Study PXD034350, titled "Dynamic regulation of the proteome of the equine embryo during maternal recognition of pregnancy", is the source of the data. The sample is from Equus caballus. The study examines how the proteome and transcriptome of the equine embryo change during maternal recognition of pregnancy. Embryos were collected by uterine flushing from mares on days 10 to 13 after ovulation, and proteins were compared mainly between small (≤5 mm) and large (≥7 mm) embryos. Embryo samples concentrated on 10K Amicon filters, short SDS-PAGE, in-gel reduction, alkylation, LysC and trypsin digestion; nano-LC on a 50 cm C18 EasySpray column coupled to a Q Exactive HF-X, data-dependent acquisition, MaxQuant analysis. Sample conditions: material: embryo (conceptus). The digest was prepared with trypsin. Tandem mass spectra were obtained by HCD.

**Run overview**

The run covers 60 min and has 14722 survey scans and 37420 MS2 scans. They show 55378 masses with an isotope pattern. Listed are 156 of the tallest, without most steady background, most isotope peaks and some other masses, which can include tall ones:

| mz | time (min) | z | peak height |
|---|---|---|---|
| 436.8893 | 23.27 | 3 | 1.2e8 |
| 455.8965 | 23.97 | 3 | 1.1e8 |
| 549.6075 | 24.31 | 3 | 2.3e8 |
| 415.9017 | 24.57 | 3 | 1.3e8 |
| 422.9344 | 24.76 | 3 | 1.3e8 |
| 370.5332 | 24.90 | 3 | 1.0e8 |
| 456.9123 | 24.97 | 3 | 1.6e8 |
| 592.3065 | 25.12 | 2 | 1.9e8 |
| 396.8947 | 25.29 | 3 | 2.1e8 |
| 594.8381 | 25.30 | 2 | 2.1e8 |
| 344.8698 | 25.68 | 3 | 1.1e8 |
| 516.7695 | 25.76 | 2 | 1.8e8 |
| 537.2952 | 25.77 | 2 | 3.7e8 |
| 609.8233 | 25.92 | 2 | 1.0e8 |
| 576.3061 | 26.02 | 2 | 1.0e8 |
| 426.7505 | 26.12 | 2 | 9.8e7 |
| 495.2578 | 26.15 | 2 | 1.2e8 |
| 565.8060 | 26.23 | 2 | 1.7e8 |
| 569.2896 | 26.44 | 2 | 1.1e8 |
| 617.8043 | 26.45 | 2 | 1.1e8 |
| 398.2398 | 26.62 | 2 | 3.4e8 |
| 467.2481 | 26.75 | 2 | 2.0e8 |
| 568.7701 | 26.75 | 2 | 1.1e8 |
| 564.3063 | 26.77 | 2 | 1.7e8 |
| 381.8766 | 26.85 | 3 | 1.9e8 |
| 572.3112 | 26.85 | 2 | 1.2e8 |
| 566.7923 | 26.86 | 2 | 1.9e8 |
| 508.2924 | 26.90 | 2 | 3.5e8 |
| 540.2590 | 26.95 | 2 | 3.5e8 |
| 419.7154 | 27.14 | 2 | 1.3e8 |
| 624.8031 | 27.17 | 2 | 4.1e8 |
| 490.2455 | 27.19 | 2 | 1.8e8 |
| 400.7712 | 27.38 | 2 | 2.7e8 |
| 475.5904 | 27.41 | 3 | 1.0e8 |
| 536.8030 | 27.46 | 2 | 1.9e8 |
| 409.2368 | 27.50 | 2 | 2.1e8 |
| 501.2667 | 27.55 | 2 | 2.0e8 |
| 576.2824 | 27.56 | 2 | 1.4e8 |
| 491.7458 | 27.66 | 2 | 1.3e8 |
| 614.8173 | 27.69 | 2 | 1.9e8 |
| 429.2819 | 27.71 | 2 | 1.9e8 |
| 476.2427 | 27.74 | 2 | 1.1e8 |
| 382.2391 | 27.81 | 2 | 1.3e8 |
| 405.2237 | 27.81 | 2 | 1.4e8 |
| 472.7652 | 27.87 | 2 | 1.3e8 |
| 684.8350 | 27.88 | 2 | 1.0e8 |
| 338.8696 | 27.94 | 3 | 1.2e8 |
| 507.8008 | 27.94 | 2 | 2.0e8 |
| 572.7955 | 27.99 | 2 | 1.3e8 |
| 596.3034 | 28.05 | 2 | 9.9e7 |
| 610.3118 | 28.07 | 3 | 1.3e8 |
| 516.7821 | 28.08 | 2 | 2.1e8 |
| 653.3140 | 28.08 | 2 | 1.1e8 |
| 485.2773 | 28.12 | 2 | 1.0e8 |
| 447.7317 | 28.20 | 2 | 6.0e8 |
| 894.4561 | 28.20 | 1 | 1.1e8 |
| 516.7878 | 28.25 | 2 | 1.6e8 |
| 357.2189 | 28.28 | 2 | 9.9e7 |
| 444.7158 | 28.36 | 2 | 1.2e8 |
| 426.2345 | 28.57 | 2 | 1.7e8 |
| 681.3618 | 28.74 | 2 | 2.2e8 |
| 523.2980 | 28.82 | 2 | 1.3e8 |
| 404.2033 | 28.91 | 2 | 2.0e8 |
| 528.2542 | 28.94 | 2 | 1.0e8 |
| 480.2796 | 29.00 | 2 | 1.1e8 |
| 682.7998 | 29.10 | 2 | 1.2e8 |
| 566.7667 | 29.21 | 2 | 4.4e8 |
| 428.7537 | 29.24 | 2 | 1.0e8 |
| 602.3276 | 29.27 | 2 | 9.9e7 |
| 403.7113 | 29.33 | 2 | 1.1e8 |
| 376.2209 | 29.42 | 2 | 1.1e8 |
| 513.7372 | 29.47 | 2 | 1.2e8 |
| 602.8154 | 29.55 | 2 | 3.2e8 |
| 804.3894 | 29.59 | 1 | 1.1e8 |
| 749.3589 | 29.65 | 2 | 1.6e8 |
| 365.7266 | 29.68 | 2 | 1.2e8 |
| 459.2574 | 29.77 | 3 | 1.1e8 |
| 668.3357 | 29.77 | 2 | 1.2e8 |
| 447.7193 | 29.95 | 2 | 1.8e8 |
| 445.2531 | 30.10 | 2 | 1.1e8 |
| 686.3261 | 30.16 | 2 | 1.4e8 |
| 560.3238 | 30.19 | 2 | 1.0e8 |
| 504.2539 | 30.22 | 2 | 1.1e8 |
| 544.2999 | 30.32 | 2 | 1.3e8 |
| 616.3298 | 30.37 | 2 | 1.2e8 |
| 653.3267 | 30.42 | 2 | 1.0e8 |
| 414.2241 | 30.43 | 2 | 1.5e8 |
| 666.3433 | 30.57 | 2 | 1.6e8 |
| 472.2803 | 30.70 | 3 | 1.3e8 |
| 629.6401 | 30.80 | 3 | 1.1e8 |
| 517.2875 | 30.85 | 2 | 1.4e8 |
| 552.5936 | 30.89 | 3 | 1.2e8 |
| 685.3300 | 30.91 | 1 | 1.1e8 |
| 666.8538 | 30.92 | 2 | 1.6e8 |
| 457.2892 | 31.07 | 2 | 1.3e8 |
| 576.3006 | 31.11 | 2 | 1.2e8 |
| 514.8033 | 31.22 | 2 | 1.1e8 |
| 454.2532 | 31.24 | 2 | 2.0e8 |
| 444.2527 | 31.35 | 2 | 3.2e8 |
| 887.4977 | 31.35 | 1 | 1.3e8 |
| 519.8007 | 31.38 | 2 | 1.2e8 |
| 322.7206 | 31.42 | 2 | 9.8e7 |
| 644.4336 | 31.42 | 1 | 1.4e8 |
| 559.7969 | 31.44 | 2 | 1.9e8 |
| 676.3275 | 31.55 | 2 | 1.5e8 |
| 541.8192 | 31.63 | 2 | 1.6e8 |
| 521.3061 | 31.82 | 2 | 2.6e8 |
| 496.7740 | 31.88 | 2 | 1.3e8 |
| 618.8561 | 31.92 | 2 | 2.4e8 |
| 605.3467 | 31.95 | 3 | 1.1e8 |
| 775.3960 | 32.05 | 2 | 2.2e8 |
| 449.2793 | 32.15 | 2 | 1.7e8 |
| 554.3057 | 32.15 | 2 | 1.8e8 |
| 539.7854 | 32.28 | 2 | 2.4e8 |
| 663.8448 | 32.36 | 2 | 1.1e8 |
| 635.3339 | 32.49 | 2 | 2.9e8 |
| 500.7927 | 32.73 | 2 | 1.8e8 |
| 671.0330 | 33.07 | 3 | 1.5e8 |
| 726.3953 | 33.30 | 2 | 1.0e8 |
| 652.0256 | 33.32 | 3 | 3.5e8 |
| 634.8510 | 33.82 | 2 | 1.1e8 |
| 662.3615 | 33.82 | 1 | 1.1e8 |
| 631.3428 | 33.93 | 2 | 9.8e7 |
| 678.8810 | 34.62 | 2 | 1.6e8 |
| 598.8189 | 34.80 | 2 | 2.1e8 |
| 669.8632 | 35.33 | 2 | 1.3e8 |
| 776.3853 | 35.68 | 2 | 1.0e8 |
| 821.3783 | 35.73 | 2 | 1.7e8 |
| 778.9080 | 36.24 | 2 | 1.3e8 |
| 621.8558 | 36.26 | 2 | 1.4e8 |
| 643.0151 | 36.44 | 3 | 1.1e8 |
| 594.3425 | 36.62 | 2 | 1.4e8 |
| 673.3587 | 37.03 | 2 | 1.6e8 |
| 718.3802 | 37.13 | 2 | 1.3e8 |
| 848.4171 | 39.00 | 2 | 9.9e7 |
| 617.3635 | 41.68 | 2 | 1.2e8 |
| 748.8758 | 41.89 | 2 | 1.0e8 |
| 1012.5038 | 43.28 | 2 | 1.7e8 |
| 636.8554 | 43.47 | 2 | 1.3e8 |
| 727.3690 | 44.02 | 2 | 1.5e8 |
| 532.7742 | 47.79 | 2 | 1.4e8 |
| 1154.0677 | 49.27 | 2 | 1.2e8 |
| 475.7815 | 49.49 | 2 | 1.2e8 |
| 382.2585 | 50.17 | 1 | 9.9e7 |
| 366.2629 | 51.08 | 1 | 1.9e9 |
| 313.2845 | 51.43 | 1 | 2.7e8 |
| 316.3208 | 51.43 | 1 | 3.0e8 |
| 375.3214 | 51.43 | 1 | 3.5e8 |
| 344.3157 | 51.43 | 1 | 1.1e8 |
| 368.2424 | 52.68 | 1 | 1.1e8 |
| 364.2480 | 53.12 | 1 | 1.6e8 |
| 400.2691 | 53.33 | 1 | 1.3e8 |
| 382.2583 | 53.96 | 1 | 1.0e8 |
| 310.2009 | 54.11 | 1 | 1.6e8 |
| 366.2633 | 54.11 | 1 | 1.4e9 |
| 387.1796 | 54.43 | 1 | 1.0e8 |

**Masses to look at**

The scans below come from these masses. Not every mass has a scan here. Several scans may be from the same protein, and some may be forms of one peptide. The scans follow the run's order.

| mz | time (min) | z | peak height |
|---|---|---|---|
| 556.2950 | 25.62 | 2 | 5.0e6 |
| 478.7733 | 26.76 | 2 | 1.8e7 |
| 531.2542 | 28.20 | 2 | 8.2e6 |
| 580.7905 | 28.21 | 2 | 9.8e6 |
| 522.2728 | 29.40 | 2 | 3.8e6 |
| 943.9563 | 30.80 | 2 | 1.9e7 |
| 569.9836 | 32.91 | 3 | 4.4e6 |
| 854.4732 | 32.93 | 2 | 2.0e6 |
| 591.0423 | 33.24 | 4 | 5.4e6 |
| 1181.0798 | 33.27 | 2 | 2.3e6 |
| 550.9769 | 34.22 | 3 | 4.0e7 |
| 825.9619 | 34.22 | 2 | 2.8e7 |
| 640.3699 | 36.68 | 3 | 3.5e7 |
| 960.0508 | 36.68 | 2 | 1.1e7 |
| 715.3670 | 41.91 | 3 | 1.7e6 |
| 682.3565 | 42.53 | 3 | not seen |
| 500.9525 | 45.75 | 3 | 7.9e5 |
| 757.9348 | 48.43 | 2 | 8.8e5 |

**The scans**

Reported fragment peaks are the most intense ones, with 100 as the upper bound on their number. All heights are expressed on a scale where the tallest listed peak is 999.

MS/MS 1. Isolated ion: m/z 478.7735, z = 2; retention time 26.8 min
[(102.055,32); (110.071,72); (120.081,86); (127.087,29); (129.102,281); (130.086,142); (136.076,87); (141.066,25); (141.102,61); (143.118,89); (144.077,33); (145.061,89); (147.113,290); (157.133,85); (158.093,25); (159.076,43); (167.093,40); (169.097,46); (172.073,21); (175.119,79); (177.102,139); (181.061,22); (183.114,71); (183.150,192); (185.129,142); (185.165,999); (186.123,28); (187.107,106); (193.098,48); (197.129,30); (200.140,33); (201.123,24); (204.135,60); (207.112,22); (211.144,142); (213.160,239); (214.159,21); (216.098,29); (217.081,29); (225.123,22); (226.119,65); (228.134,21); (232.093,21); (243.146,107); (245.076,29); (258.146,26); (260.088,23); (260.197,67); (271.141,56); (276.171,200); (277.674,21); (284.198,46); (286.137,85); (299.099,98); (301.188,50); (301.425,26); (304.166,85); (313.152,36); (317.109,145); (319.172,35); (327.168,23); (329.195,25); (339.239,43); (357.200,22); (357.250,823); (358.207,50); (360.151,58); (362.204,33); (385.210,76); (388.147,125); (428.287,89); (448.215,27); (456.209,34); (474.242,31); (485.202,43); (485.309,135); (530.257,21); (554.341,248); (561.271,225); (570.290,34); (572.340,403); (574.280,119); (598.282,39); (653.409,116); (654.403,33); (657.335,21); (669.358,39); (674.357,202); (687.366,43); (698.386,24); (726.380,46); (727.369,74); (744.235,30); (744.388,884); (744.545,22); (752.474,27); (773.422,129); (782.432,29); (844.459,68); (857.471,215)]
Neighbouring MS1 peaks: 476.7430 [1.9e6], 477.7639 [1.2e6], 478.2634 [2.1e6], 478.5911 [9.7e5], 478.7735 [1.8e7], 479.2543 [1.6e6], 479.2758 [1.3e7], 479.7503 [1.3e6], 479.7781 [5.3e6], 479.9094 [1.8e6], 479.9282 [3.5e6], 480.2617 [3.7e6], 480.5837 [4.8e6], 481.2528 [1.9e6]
Explained peaks: 185.165 a2, 744.388 y7, 357.250 y3, 572.340 y6, 147.113 y1, 129.102 y1-H2O, 213.160 b2, 857.471 y8, 183.150 PI-CO internal, 317.109 D[Carbamidomethyl]SG internal, 130.086 y1-NH3, 211.144 PI internal, 485.309 y5, 388.147 D[Carbamidomethyl]SGA internal, 299.099 D[Carbamidomethyl]SG-H2O internal, 428.287 y4, 145.061 SG internal, 286.137 LD[Carbamidomethyl] internal, 385.210 b3, 727.369 y7-NH3, 260.197 y2, 226.119 GAP internal, 141.102 AP-CO internal, 726.380 y7-H2O, 169.097 AP internal, 339.239 y3-H2O, 313.152 SGAP internal, 216.098 SGA internal, 258.146 LD[Carbamidomethyl]-CO internal, 260.088 D[Carbamidomethyl]S internal, 232.093 D[Carbamidomethyl]S-CO internal
Candidates, best first: {"VLD[Carbamidomethyl]SGAPIK": "90%"}
Protein: ATP synthase subunit beta (ATP5F1B, F6U187)

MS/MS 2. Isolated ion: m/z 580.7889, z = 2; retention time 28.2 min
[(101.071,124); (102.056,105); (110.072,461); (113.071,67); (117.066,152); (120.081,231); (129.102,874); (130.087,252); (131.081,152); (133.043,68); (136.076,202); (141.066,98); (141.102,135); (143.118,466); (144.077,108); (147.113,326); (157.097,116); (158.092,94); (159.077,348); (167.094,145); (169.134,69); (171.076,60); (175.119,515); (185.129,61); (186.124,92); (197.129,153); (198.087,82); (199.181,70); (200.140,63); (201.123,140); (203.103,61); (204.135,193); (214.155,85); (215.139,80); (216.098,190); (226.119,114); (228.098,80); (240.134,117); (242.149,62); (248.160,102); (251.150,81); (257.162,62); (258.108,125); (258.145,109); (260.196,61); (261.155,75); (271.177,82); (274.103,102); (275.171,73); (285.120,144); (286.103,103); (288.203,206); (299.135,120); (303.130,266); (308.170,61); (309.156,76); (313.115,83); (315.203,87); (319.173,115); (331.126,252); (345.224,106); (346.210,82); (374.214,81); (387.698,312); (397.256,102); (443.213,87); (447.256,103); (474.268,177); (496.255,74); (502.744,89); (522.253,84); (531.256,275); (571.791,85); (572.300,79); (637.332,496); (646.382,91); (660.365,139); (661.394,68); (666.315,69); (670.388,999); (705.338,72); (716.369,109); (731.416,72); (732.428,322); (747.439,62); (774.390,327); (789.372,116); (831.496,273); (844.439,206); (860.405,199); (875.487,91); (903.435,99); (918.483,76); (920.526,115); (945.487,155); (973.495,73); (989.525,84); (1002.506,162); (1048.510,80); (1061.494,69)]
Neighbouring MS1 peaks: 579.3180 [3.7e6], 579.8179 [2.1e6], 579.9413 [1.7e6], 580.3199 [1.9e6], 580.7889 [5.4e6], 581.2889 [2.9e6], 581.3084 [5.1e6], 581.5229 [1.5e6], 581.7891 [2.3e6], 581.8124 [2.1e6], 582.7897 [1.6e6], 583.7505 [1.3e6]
Explained peaks: 129.102 a2, 175.119 y1, 637.332 y5, 110.072 imm H, 774.390 y6, 387.698 y6^2+, 531.256 y9^2+, 136.076 imm Y, 474.268 y4, 240.134 b3-H2O, 157.097 b2, 319.173 y5^2+, 258.145 b3, 345.224 y3, 102.056 imm E, 903.435 y7, 158.092 y1-NH3, 502.744 y8^2+, 443.213 y7-H2O^2+, 571.791 parent-H2O^2+, 522.253 y9-H2O^2+, 1061.494 y9
Candidates, best first: {"VGTEHYEVAR": "99%"}
Protein: ATP synthase subunit beta (ATP5F1B, F6U187)

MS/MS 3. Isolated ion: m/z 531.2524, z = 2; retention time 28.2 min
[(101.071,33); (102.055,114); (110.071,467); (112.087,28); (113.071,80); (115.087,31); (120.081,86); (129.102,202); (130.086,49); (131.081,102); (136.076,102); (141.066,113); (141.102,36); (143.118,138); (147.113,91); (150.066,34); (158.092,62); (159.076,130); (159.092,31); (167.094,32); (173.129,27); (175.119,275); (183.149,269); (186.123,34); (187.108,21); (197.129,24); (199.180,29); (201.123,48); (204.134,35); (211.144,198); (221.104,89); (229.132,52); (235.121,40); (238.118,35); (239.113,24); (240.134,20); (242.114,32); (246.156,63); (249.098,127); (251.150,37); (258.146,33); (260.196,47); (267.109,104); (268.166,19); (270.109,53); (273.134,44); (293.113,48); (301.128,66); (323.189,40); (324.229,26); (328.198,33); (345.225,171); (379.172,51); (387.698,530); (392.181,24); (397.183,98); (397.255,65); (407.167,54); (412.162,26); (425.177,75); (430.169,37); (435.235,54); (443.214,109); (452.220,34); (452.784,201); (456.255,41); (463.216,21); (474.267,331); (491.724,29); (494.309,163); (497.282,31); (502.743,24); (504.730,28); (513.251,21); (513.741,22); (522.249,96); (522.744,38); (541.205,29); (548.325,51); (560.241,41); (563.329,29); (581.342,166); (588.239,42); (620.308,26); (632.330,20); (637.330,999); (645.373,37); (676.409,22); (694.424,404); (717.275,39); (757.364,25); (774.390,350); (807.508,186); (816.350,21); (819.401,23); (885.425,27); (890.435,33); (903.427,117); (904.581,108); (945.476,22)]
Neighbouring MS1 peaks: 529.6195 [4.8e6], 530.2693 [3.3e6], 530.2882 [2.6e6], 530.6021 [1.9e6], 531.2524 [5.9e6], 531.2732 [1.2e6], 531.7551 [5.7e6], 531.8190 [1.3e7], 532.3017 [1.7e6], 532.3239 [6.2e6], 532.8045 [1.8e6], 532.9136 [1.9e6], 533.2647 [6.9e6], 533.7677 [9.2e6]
Against scan 2, this peptide measures about 99.07 Da lighter. The two peak together, so the shorter may have broken off the longer in the ion source. Shared peaks include scan 2's y1, y3, y4, y5, y6, y6^2+, y7 and y8^2+. Moved by the same mass: scan 2's b3 to 159.076 (b2 here).
Explained peaks: 637.330 y5, 387.698 y6^2+, 110.071 imm H, 774.390 y6, 474.267 y4, 175.119 y1, 345.225 y3, 159.076 b2, 249.098 EH-H2O internal, 903.427 y7, 102.055 imm E, 141.066 b2-H2O, 443.214 y7-H2O^2+, 267.109 EH internal, 131.081 a2, 136.076 imm Y, 397.183 a4, 522.249 parent-H2O^2+, 425.177 b4, 301.128 HY internal, 246.156 y2, 158.092 y1-NH3, 407.167 b4-H2O, 270.109 b3-H2O, 229.132 y2-NH3, 293.113 YE internal, 273.134 HY-CO internal, 588.239 b5, 456.255 y4-H2O, 522.744 parent-NH3^2+, 430.169 EHY internal, 452.220 y7^2+, 328.198 y3-NH3, 112.087 imm R-NH3, 885.425 y7-H2O, 620.308 y5-NH3, 412.162 EHY-H2O internal, 757.364 y6-NH3, 392.181 YEV internal, 239.113 EH-CO internal, 502.743 y8^2+, 816.350 b7, 463.216 YEVA internal
Candidates, best first: {"GTEHYEVAR": "99%"}
Protein: ATP synthase subunit beta (ATP5F1B, F6U187)

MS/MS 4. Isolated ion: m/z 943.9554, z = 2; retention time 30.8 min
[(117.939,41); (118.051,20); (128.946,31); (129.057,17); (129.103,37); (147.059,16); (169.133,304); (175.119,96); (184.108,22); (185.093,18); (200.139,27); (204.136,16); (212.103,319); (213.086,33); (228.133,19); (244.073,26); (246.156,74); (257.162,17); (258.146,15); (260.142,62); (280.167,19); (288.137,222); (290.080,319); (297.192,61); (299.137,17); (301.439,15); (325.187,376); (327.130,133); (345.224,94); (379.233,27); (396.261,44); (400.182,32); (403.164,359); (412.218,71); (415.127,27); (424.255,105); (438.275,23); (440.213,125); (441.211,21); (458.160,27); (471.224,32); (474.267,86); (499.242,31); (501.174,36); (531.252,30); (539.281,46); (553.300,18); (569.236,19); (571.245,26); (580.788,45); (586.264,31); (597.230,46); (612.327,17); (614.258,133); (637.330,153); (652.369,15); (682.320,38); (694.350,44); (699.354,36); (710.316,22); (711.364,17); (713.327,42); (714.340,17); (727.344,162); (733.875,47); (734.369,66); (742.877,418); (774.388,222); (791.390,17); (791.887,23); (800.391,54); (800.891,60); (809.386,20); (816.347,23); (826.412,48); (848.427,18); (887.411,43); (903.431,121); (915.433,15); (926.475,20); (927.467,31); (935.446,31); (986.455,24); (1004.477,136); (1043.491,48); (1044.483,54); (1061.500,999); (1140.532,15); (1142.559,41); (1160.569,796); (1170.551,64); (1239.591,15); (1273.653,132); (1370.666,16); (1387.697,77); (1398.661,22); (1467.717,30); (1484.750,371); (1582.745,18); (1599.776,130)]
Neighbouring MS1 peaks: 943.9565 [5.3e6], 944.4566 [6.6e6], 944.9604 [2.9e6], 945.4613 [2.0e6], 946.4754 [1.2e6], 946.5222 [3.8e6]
Explained peaks: -
Candidates, best first: no reliable match

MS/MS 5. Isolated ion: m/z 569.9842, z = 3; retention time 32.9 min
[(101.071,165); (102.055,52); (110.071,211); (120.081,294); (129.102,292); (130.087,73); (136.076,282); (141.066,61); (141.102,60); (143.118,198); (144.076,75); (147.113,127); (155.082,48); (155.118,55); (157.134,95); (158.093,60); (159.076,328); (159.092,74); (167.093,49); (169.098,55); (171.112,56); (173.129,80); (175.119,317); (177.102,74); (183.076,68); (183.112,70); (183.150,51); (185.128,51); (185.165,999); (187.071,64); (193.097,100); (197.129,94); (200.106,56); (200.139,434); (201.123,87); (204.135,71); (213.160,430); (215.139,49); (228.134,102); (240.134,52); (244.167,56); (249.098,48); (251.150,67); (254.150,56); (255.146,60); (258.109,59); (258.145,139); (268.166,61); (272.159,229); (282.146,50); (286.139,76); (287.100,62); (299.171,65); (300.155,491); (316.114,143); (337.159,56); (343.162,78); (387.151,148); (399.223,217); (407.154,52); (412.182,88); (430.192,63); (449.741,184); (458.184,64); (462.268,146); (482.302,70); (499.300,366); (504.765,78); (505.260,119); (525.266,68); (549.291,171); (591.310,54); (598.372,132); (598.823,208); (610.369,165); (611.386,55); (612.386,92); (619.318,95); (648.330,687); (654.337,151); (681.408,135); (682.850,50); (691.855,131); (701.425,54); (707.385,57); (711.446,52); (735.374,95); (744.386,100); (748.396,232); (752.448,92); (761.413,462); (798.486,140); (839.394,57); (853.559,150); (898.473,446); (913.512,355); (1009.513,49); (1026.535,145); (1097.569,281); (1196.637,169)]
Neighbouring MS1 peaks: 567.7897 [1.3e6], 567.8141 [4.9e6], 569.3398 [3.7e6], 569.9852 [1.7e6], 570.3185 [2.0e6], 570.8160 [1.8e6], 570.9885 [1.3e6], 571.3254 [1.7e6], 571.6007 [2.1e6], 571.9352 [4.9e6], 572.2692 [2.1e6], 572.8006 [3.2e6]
Explained peaks: 185.165 a2, 648.330 y6, 300.155 LGE internal, 761.413 y7, 898.473 y8, 213.160 b2, 175.119 y1, 1097.569 y10, 748.396 y13^2+, 399.223 VLE[Carbamidomethyl] internal, 110.071 imm H, 598.823 y11^2+, 449.741 y8^2+, 549.291 y10^2+, 1196.637 y11, 101.071 imm Q, 462.268 y4, 1026.535 y9, 691.855 y12^2+, 505.260 y9-NH3^2+, 744.386 y7-NH3, 504.765 y9-H2O^2+, 299.171 VAQ internal, 158.093 y1-NH3, 591.310 y5, 102.055 imm E, 282.146 LGE-H2O internal, 682.850 y12-H2O^2+, 1009.513 y9-NH3
Candidates, best first: {"LVLE[Carbamidomethyl]VAQHLGESTVR": "90%"}
Protein: ATP synthase subunit beta (ATP5F1B, F6U187)

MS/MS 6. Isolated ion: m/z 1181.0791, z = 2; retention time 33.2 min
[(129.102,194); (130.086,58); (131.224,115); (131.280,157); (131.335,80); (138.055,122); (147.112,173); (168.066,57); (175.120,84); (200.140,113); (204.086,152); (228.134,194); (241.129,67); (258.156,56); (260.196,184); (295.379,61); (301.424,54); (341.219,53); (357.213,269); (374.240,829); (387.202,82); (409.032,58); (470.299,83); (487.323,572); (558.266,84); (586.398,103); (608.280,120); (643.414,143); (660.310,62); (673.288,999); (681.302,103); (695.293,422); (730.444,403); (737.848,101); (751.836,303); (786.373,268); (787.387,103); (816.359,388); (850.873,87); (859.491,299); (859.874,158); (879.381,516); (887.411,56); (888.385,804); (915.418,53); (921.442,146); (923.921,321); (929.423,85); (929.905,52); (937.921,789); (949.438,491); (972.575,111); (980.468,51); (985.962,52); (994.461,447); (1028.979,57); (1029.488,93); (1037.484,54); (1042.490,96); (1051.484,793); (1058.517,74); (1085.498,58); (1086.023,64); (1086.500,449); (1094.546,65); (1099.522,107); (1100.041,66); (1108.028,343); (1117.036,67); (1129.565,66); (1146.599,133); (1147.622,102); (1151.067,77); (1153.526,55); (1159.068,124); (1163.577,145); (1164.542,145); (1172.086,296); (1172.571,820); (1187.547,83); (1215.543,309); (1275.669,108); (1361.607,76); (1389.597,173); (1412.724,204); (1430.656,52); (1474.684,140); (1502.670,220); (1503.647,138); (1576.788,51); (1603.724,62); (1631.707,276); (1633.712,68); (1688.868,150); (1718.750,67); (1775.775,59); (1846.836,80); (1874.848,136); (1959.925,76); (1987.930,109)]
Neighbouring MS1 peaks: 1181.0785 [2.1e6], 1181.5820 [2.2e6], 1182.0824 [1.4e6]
Explained peaks: -
Candidates, best first: no peptide assigned

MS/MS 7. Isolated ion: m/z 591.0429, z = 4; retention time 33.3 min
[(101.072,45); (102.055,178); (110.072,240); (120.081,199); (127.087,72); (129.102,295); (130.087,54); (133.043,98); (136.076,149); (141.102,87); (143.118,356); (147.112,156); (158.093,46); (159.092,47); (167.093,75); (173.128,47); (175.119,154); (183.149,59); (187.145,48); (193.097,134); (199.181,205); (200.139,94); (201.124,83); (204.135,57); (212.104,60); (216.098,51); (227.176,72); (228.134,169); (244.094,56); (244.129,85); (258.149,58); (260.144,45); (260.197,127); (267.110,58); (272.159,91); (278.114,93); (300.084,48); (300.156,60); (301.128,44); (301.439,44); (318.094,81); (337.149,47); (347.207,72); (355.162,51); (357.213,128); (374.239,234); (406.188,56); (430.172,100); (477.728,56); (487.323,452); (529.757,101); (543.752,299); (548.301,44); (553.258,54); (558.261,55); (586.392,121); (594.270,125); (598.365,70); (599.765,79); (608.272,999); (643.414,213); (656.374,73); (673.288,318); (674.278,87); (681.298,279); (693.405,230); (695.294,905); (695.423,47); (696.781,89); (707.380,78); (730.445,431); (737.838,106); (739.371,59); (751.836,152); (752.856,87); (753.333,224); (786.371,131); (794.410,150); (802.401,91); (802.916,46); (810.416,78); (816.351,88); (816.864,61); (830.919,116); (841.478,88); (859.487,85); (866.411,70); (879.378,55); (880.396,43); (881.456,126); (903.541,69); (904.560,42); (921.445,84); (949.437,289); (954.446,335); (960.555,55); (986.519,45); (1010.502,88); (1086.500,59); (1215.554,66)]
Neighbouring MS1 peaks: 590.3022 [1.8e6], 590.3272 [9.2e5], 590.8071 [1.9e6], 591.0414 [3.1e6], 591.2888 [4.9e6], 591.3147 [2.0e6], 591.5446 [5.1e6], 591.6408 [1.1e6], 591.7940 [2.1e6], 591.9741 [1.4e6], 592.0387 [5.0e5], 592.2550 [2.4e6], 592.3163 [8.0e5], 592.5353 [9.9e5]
Explained peaks: -
Candidates, best first: no confident match

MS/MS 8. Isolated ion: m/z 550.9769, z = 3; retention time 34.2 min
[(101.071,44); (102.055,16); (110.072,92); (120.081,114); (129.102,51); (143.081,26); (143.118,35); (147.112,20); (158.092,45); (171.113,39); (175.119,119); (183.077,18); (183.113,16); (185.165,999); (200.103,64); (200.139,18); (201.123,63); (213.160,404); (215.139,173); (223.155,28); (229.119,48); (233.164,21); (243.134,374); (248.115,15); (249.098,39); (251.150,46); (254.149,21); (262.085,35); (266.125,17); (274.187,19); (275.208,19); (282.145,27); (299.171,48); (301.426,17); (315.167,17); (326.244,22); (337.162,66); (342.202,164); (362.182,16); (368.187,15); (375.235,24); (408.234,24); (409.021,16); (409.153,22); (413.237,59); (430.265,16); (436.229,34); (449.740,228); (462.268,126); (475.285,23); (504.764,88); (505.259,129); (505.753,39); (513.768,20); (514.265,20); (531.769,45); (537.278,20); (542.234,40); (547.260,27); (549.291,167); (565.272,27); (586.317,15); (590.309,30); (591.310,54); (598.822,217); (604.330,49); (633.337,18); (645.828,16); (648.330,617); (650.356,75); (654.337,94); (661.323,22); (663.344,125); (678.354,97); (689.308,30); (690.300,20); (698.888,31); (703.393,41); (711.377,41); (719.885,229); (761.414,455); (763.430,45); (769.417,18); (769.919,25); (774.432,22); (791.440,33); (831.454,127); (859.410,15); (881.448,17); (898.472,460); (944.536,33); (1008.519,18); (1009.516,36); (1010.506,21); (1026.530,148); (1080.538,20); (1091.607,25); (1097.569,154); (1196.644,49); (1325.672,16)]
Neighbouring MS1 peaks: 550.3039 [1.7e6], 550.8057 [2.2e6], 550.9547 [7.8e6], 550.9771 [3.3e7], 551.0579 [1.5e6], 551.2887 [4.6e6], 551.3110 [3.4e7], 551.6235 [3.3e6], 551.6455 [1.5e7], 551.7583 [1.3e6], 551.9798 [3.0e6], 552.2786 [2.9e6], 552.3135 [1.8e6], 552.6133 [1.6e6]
Compared with scan 5, this peptide measures about 57.02 Da lighter. The peaks in common include that scan's y7, y8, y8^2+, y9, y10, y10^2+, y11 and y11^2+. Shifted by that mass, divided by the ion's charge: scan 5's y12^2+ to 663.344, y13^2+ to 719.885.
Explained peaks: 185.165 a2, 648.330 y6, 898.472 y8, 761.414 y7, 213.160 b2, 243.134 LE internal, 719.885 y13^2+, 449.740 y8^2+, 598.822 y11^2+, 215.139 LE-CO internal, 549.291 y10^2+, 342.202 VLE internal, 1097.569 y10, 1026.530 y9, 505.259 y9-NH3^2+, 462.268 y4, 663.344 y12^2+, 175.119 y1, 654.337 y12-H2O^2+, 110.072 imm H, 504.764 y9-H2O^2+, 337.162 AQH internal, 200.103 AQ internal, 201.123 TV internal, 413.237 LEVA internal, 591.310 y5, 1196.644 y11, 229.119 EV internal, 299.171 VAQ internal, 251.150 HL internal, 158.092 y1-NH3, 101.071 imm Q, 711.377 y13-NH3^2+, 171.113 VA internal, 143.118 VA-CO internal, 436.229 VAQH internal, 590.309 y11-NH3^2+, 223.155 HL-CO internal, 769.919 y14^2+ M+1, 375.235 y3, 326.244 b3, 514.265 y9^2+ M+1, 1080.538 y10-NH3, 513.768 y9^2+, 274.187 y2, 769.417 y14^2+, 1008.519 y9-H2O, 266.125 QH internal, 881.448 y8-NH3, 183.113 TV-H2O internal, 1325.672 y12, 102.055 imm E
Candidates, best first: {"LVLEVAQHLGESTVR": "99%"}
Protein: ATP synthase subunit beta (ATP5F1B, F6U187)

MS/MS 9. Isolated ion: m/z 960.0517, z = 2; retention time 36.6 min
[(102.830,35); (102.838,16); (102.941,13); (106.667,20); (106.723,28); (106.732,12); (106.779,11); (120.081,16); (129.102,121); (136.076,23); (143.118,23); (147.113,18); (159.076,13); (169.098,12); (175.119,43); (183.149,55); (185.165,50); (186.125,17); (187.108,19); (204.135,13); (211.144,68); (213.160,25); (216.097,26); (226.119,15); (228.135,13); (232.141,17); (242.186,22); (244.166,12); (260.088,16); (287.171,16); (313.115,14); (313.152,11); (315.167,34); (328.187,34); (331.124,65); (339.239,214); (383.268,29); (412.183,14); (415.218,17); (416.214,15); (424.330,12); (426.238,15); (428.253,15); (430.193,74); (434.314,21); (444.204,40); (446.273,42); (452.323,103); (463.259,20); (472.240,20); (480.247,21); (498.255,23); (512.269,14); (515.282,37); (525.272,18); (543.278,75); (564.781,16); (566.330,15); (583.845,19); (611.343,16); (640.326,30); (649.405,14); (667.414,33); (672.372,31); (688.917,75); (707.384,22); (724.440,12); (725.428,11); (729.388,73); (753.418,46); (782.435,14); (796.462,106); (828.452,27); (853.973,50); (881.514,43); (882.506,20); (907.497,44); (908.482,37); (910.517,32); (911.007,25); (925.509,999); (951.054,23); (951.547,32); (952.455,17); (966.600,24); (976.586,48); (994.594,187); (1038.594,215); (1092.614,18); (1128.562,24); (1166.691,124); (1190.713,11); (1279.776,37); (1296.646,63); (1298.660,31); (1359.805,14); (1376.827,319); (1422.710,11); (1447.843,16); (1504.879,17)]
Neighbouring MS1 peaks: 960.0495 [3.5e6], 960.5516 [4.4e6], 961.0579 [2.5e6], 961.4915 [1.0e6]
Explained peaks: 925.509 y9, 1376.827 y13, 1038.594 y10, 339.239 PIK internal, 994.594 b10, 1166.691 y11, 796.462 y16^2+, 452.323 PIKI internal, 688.917 y13^2+, 543.278 b6, 729.388 y7, 211.144 PI internal, 331.124 DSGA internal, 183.149 PI-CO internal, 185.165 a2, 853.973 y17^2+, 976.586 b10-H2O, 753.418 b8, 907.497 y9-H2O, 175.119 y1, 881.514 b9, 446.273 y4, 908.482 y9-NH3, 515.282 a6, 1279.776 y12, 328.187 b3, 910.517 y18^2+, 951.547 parent-NH3^2+, 672.372 y6, 640.326 b7, 828.452 y8, 216.097 SGA internal, 213.160 b2, 966.600 a10, 951.054 parent-H2O^2+, 498.255 PETLG internal, 242.186 IK internal, 480.247 PVGPE internal, 463.259 y9^2+, 472.240 b5, 583.845 y11^2+, 525.272 b6-H2O, 415.218 b4, 232.141 y2, 1504.879 y15, 260.088 DSG internal, 226.119 GAP internal, 1359.805 y13-NH3, 724.440 y14^2+, 169.098 AP internal, 313.152 SGAP internal, 1190.713 b12
Candidates, best first: {"VLDSGAPIKIPVGPETLGR": "99%"}
Protein: ATP synthase subunit beta (ATP5F1B, F6U187)

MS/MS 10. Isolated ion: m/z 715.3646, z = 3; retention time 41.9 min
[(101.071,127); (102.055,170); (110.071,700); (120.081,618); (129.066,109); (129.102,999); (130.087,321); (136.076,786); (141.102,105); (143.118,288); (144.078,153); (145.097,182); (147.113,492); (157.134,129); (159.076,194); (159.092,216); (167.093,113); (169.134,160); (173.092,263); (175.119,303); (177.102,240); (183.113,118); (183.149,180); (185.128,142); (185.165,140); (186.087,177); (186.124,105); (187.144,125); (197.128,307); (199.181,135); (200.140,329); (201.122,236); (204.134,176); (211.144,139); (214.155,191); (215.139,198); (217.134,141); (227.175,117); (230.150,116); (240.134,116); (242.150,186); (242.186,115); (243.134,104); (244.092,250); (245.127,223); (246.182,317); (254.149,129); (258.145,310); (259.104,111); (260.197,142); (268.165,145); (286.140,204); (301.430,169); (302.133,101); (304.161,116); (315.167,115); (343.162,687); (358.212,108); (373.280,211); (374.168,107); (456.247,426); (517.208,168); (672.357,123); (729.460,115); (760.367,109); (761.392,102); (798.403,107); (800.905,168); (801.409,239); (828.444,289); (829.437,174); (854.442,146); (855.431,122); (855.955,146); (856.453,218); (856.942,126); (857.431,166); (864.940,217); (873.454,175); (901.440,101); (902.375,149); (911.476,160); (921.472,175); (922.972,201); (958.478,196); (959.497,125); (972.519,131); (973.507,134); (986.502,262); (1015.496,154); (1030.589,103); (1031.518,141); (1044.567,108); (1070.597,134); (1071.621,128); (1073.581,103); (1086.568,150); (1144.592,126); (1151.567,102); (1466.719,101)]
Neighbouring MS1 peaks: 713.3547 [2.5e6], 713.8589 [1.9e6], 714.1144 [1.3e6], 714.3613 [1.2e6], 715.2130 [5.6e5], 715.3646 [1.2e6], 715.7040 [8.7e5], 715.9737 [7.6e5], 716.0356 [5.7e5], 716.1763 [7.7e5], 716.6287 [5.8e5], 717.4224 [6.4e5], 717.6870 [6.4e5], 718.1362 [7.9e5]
Explained peaks: 175.119 y1, 173.092 b2, 801.409 y13^2+ M+1, 856.453 b15^2+ M+1, 864.940 y14^2+, 159.092 imm W, 145.097 a2, 921.472 y15^2+, 102.055 imm E, 800.905 y13^2+, 911.476 b16-H2O^2+, 1086.568 y9, 855.955 b15^2+, 101.071 imm Q, 304.161 y2, 302.133 b3
Candidates, best first: {"TAELQAQWERLEALAEER picked at isotope +1": "75%"}
Protein: Spectrin beta chain (SPTBN2, A0A3Q2HS51), if the peptide is right

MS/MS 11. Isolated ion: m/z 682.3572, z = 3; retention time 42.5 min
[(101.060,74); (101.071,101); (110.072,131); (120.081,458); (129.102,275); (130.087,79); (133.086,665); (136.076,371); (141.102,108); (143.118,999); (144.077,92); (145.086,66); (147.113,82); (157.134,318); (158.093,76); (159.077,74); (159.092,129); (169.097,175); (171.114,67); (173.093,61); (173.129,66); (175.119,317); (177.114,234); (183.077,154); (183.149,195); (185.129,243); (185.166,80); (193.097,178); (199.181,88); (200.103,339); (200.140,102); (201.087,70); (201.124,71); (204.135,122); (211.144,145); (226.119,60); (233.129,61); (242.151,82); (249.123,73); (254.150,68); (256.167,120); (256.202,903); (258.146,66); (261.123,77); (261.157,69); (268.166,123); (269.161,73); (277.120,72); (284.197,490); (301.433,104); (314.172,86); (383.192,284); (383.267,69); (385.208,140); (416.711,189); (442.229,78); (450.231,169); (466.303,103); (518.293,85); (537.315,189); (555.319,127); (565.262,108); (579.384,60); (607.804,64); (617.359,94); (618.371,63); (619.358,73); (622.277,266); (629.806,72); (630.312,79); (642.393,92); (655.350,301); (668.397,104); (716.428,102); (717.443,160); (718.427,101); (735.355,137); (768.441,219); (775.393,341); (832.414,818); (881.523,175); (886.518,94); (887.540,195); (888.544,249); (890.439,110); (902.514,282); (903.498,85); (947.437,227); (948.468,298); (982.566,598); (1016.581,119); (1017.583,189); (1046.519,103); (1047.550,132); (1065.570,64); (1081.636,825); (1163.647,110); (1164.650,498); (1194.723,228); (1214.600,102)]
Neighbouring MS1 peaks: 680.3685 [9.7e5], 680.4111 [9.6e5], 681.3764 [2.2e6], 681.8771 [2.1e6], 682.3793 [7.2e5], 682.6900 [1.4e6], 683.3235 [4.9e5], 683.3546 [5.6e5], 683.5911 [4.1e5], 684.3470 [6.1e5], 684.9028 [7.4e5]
Explained peaks: 832.414 y7, 284.197 LGI internal, 136.076 imm Y, 157.134 a2, 175.119 y1, 383.192 PLD[Carbamidomethyl] internal, 622.277 y5, 185.129 b2, 947.437 y8, 416.711 y7^2+, 450.231 y4, 385.208 b4, 735.355 y6, 555.319 b6, 268.166 PAV internal, 256.167 b3, 668.397 b7, 1046.519 y9, 1214.600 y11, 314.172 IAE internal, 158.093 y1-NH3, 607.804 y11^2+
Candidates, best first: {"AIAELGIYPAVDPLD[Carbamidomethyl]STSR": "75%"}
Protein: ATP synthase subunit beta (ATP5F1B, F6U187), if the peptide is right

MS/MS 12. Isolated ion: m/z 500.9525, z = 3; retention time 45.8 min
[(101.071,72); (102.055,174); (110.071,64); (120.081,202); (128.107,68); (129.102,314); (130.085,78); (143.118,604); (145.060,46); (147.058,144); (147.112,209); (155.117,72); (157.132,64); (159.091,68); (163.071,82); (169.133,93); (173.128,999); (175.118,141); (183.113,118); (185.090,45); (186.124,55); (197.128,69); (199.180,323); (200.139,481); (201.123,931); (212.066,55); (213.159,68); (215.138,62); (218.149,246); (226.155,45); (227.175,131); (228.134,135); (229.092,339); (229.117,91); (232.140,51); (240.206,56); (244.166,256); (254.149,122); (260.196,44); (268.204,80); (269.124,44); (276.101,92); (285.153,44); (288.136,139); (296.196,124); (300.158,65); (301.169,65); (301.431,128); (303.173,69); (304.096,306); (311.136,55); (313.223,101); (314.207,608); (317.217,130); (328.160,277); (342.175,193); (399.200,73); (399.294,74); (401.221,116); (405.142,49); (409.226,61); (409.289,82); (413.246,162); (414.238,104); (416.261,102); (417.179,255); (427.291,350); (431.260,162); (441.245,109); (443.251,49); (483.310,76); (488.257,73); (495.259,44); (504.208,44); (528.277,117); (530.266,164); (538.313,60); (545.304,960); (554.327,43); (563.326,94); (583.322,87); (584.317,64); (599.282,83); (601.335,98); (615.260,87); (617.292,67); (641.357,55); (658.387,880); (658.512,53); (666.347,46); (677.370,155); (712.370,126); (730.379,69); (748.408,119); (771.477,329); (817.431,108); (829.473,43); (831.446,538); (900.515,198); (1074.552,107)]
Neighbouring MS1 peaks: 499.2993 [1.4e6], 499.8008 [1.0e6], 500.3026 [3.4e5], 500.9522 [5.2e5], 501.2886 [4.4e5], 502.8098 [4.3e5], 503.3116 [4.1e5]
Explained peaks: -
Candidates, best first: no reliable match

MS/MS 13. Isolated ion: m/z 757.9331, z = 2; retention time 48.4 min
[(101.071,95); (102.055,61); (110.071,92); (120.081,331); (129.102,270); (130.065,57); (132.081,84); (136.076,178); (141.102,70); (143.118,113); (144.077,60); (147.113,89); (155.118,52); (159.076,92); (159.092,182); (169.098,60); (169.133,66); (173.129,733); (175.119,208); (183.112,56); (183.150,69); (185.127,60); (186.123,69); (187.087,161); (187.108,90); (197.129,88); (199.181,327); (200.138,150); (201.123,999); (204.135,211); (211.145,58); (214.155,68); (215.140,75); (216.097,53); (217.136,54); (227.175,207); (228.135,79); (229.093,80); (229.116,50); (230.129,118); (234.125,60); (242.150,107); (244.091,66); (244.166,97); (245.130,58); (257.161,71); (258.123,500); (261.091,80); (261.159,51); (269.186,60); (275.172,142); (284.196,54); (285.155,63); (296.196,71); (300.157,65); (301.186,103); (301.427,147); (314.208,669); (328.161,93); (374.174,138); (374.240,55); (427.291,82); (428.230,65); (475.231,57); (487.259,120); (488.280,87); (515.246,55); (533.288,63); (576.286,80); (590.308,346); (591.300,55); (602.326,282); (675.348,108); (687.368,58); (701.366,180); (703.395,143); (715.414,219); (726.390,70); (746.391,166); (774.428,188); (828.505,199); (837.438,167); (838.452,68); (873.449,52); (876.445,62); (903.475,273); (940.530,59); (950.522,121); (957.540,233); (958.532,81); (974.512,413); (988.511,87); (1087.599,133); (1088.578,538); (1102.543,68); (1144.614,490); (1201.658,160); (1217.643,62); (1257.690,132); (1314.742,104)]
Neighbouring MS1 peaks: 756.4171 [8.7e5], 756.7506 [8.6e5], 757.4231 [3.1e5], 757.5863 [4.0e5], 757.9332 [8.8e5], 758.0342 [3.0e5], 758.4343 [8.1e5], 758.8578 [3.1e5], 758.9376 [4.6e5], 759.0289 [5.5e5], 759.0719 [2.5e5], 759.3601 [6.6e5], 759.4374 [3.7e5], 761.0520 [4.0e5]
Explained peaks: -
Candidates, best first: unassigned

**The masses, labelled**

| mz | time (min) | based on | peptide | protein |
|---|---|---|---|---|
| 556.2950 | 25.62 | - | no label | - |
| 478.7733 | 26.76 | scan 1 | VLD[Carbamidomethyl]SGAPIK | ATP5F1B |
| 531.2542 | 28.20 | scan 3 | GTEHYEVAR | ATP5F1B |
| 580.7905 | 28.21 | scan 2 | VGTEHYEVAR | ATP5F1B |
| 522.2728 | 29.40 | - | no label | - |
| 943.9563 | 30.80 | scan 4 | no label | - |
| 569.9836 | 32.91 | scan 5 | LVLE[Carbamidomethyl]VAQHLGESTVR | ATP5F1B |
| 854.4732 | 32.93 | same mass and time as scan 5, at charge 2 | LVLE[Carbamidomethyl]VAQHLGESTVR | ATP5F1B |
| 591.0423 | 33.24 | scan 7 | no label | - |
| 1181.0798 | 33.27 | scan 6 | no label | - |
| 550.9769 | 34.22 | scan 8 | LVLEVAQHLGESTVR | ATP5F1B |
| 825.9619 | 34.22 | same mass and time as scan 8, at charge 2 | LVLEVAQHLGESTVR | ATP5F1B |
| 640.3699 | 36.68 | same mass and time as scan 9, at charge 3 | VLDSGAPIKIPVGPETLGR | ATP5F1B |
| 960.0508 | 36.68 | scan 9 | VLDSGAPIKIPVGPETLGR | ATP5F1B |
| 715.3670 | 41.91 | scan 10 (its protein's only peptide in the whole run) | TAELQAQWERLEALAEER picked at isotope +1 (uncertain) | SPTBN2, if the peptide is right (rests on one peptide) |
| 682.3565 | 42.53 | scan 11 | AIAELGIYPAVDPLD[Carbamidomethyl]STSR (uncertain) | ATP5F1B, if the peptide is right |
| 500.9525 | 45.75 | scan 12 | no label | - |
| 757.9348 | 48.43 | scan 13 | no label | - |

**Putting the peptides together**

- Scans 1, 2, 3, 5, 8 and 9: 5 peptides of ATP synthase subunit beta (ATP5F1B, F6U187). These scans cover residues 95-109, 125-143 and 413-422 of its 487 residues. Scan 11 may belong here too.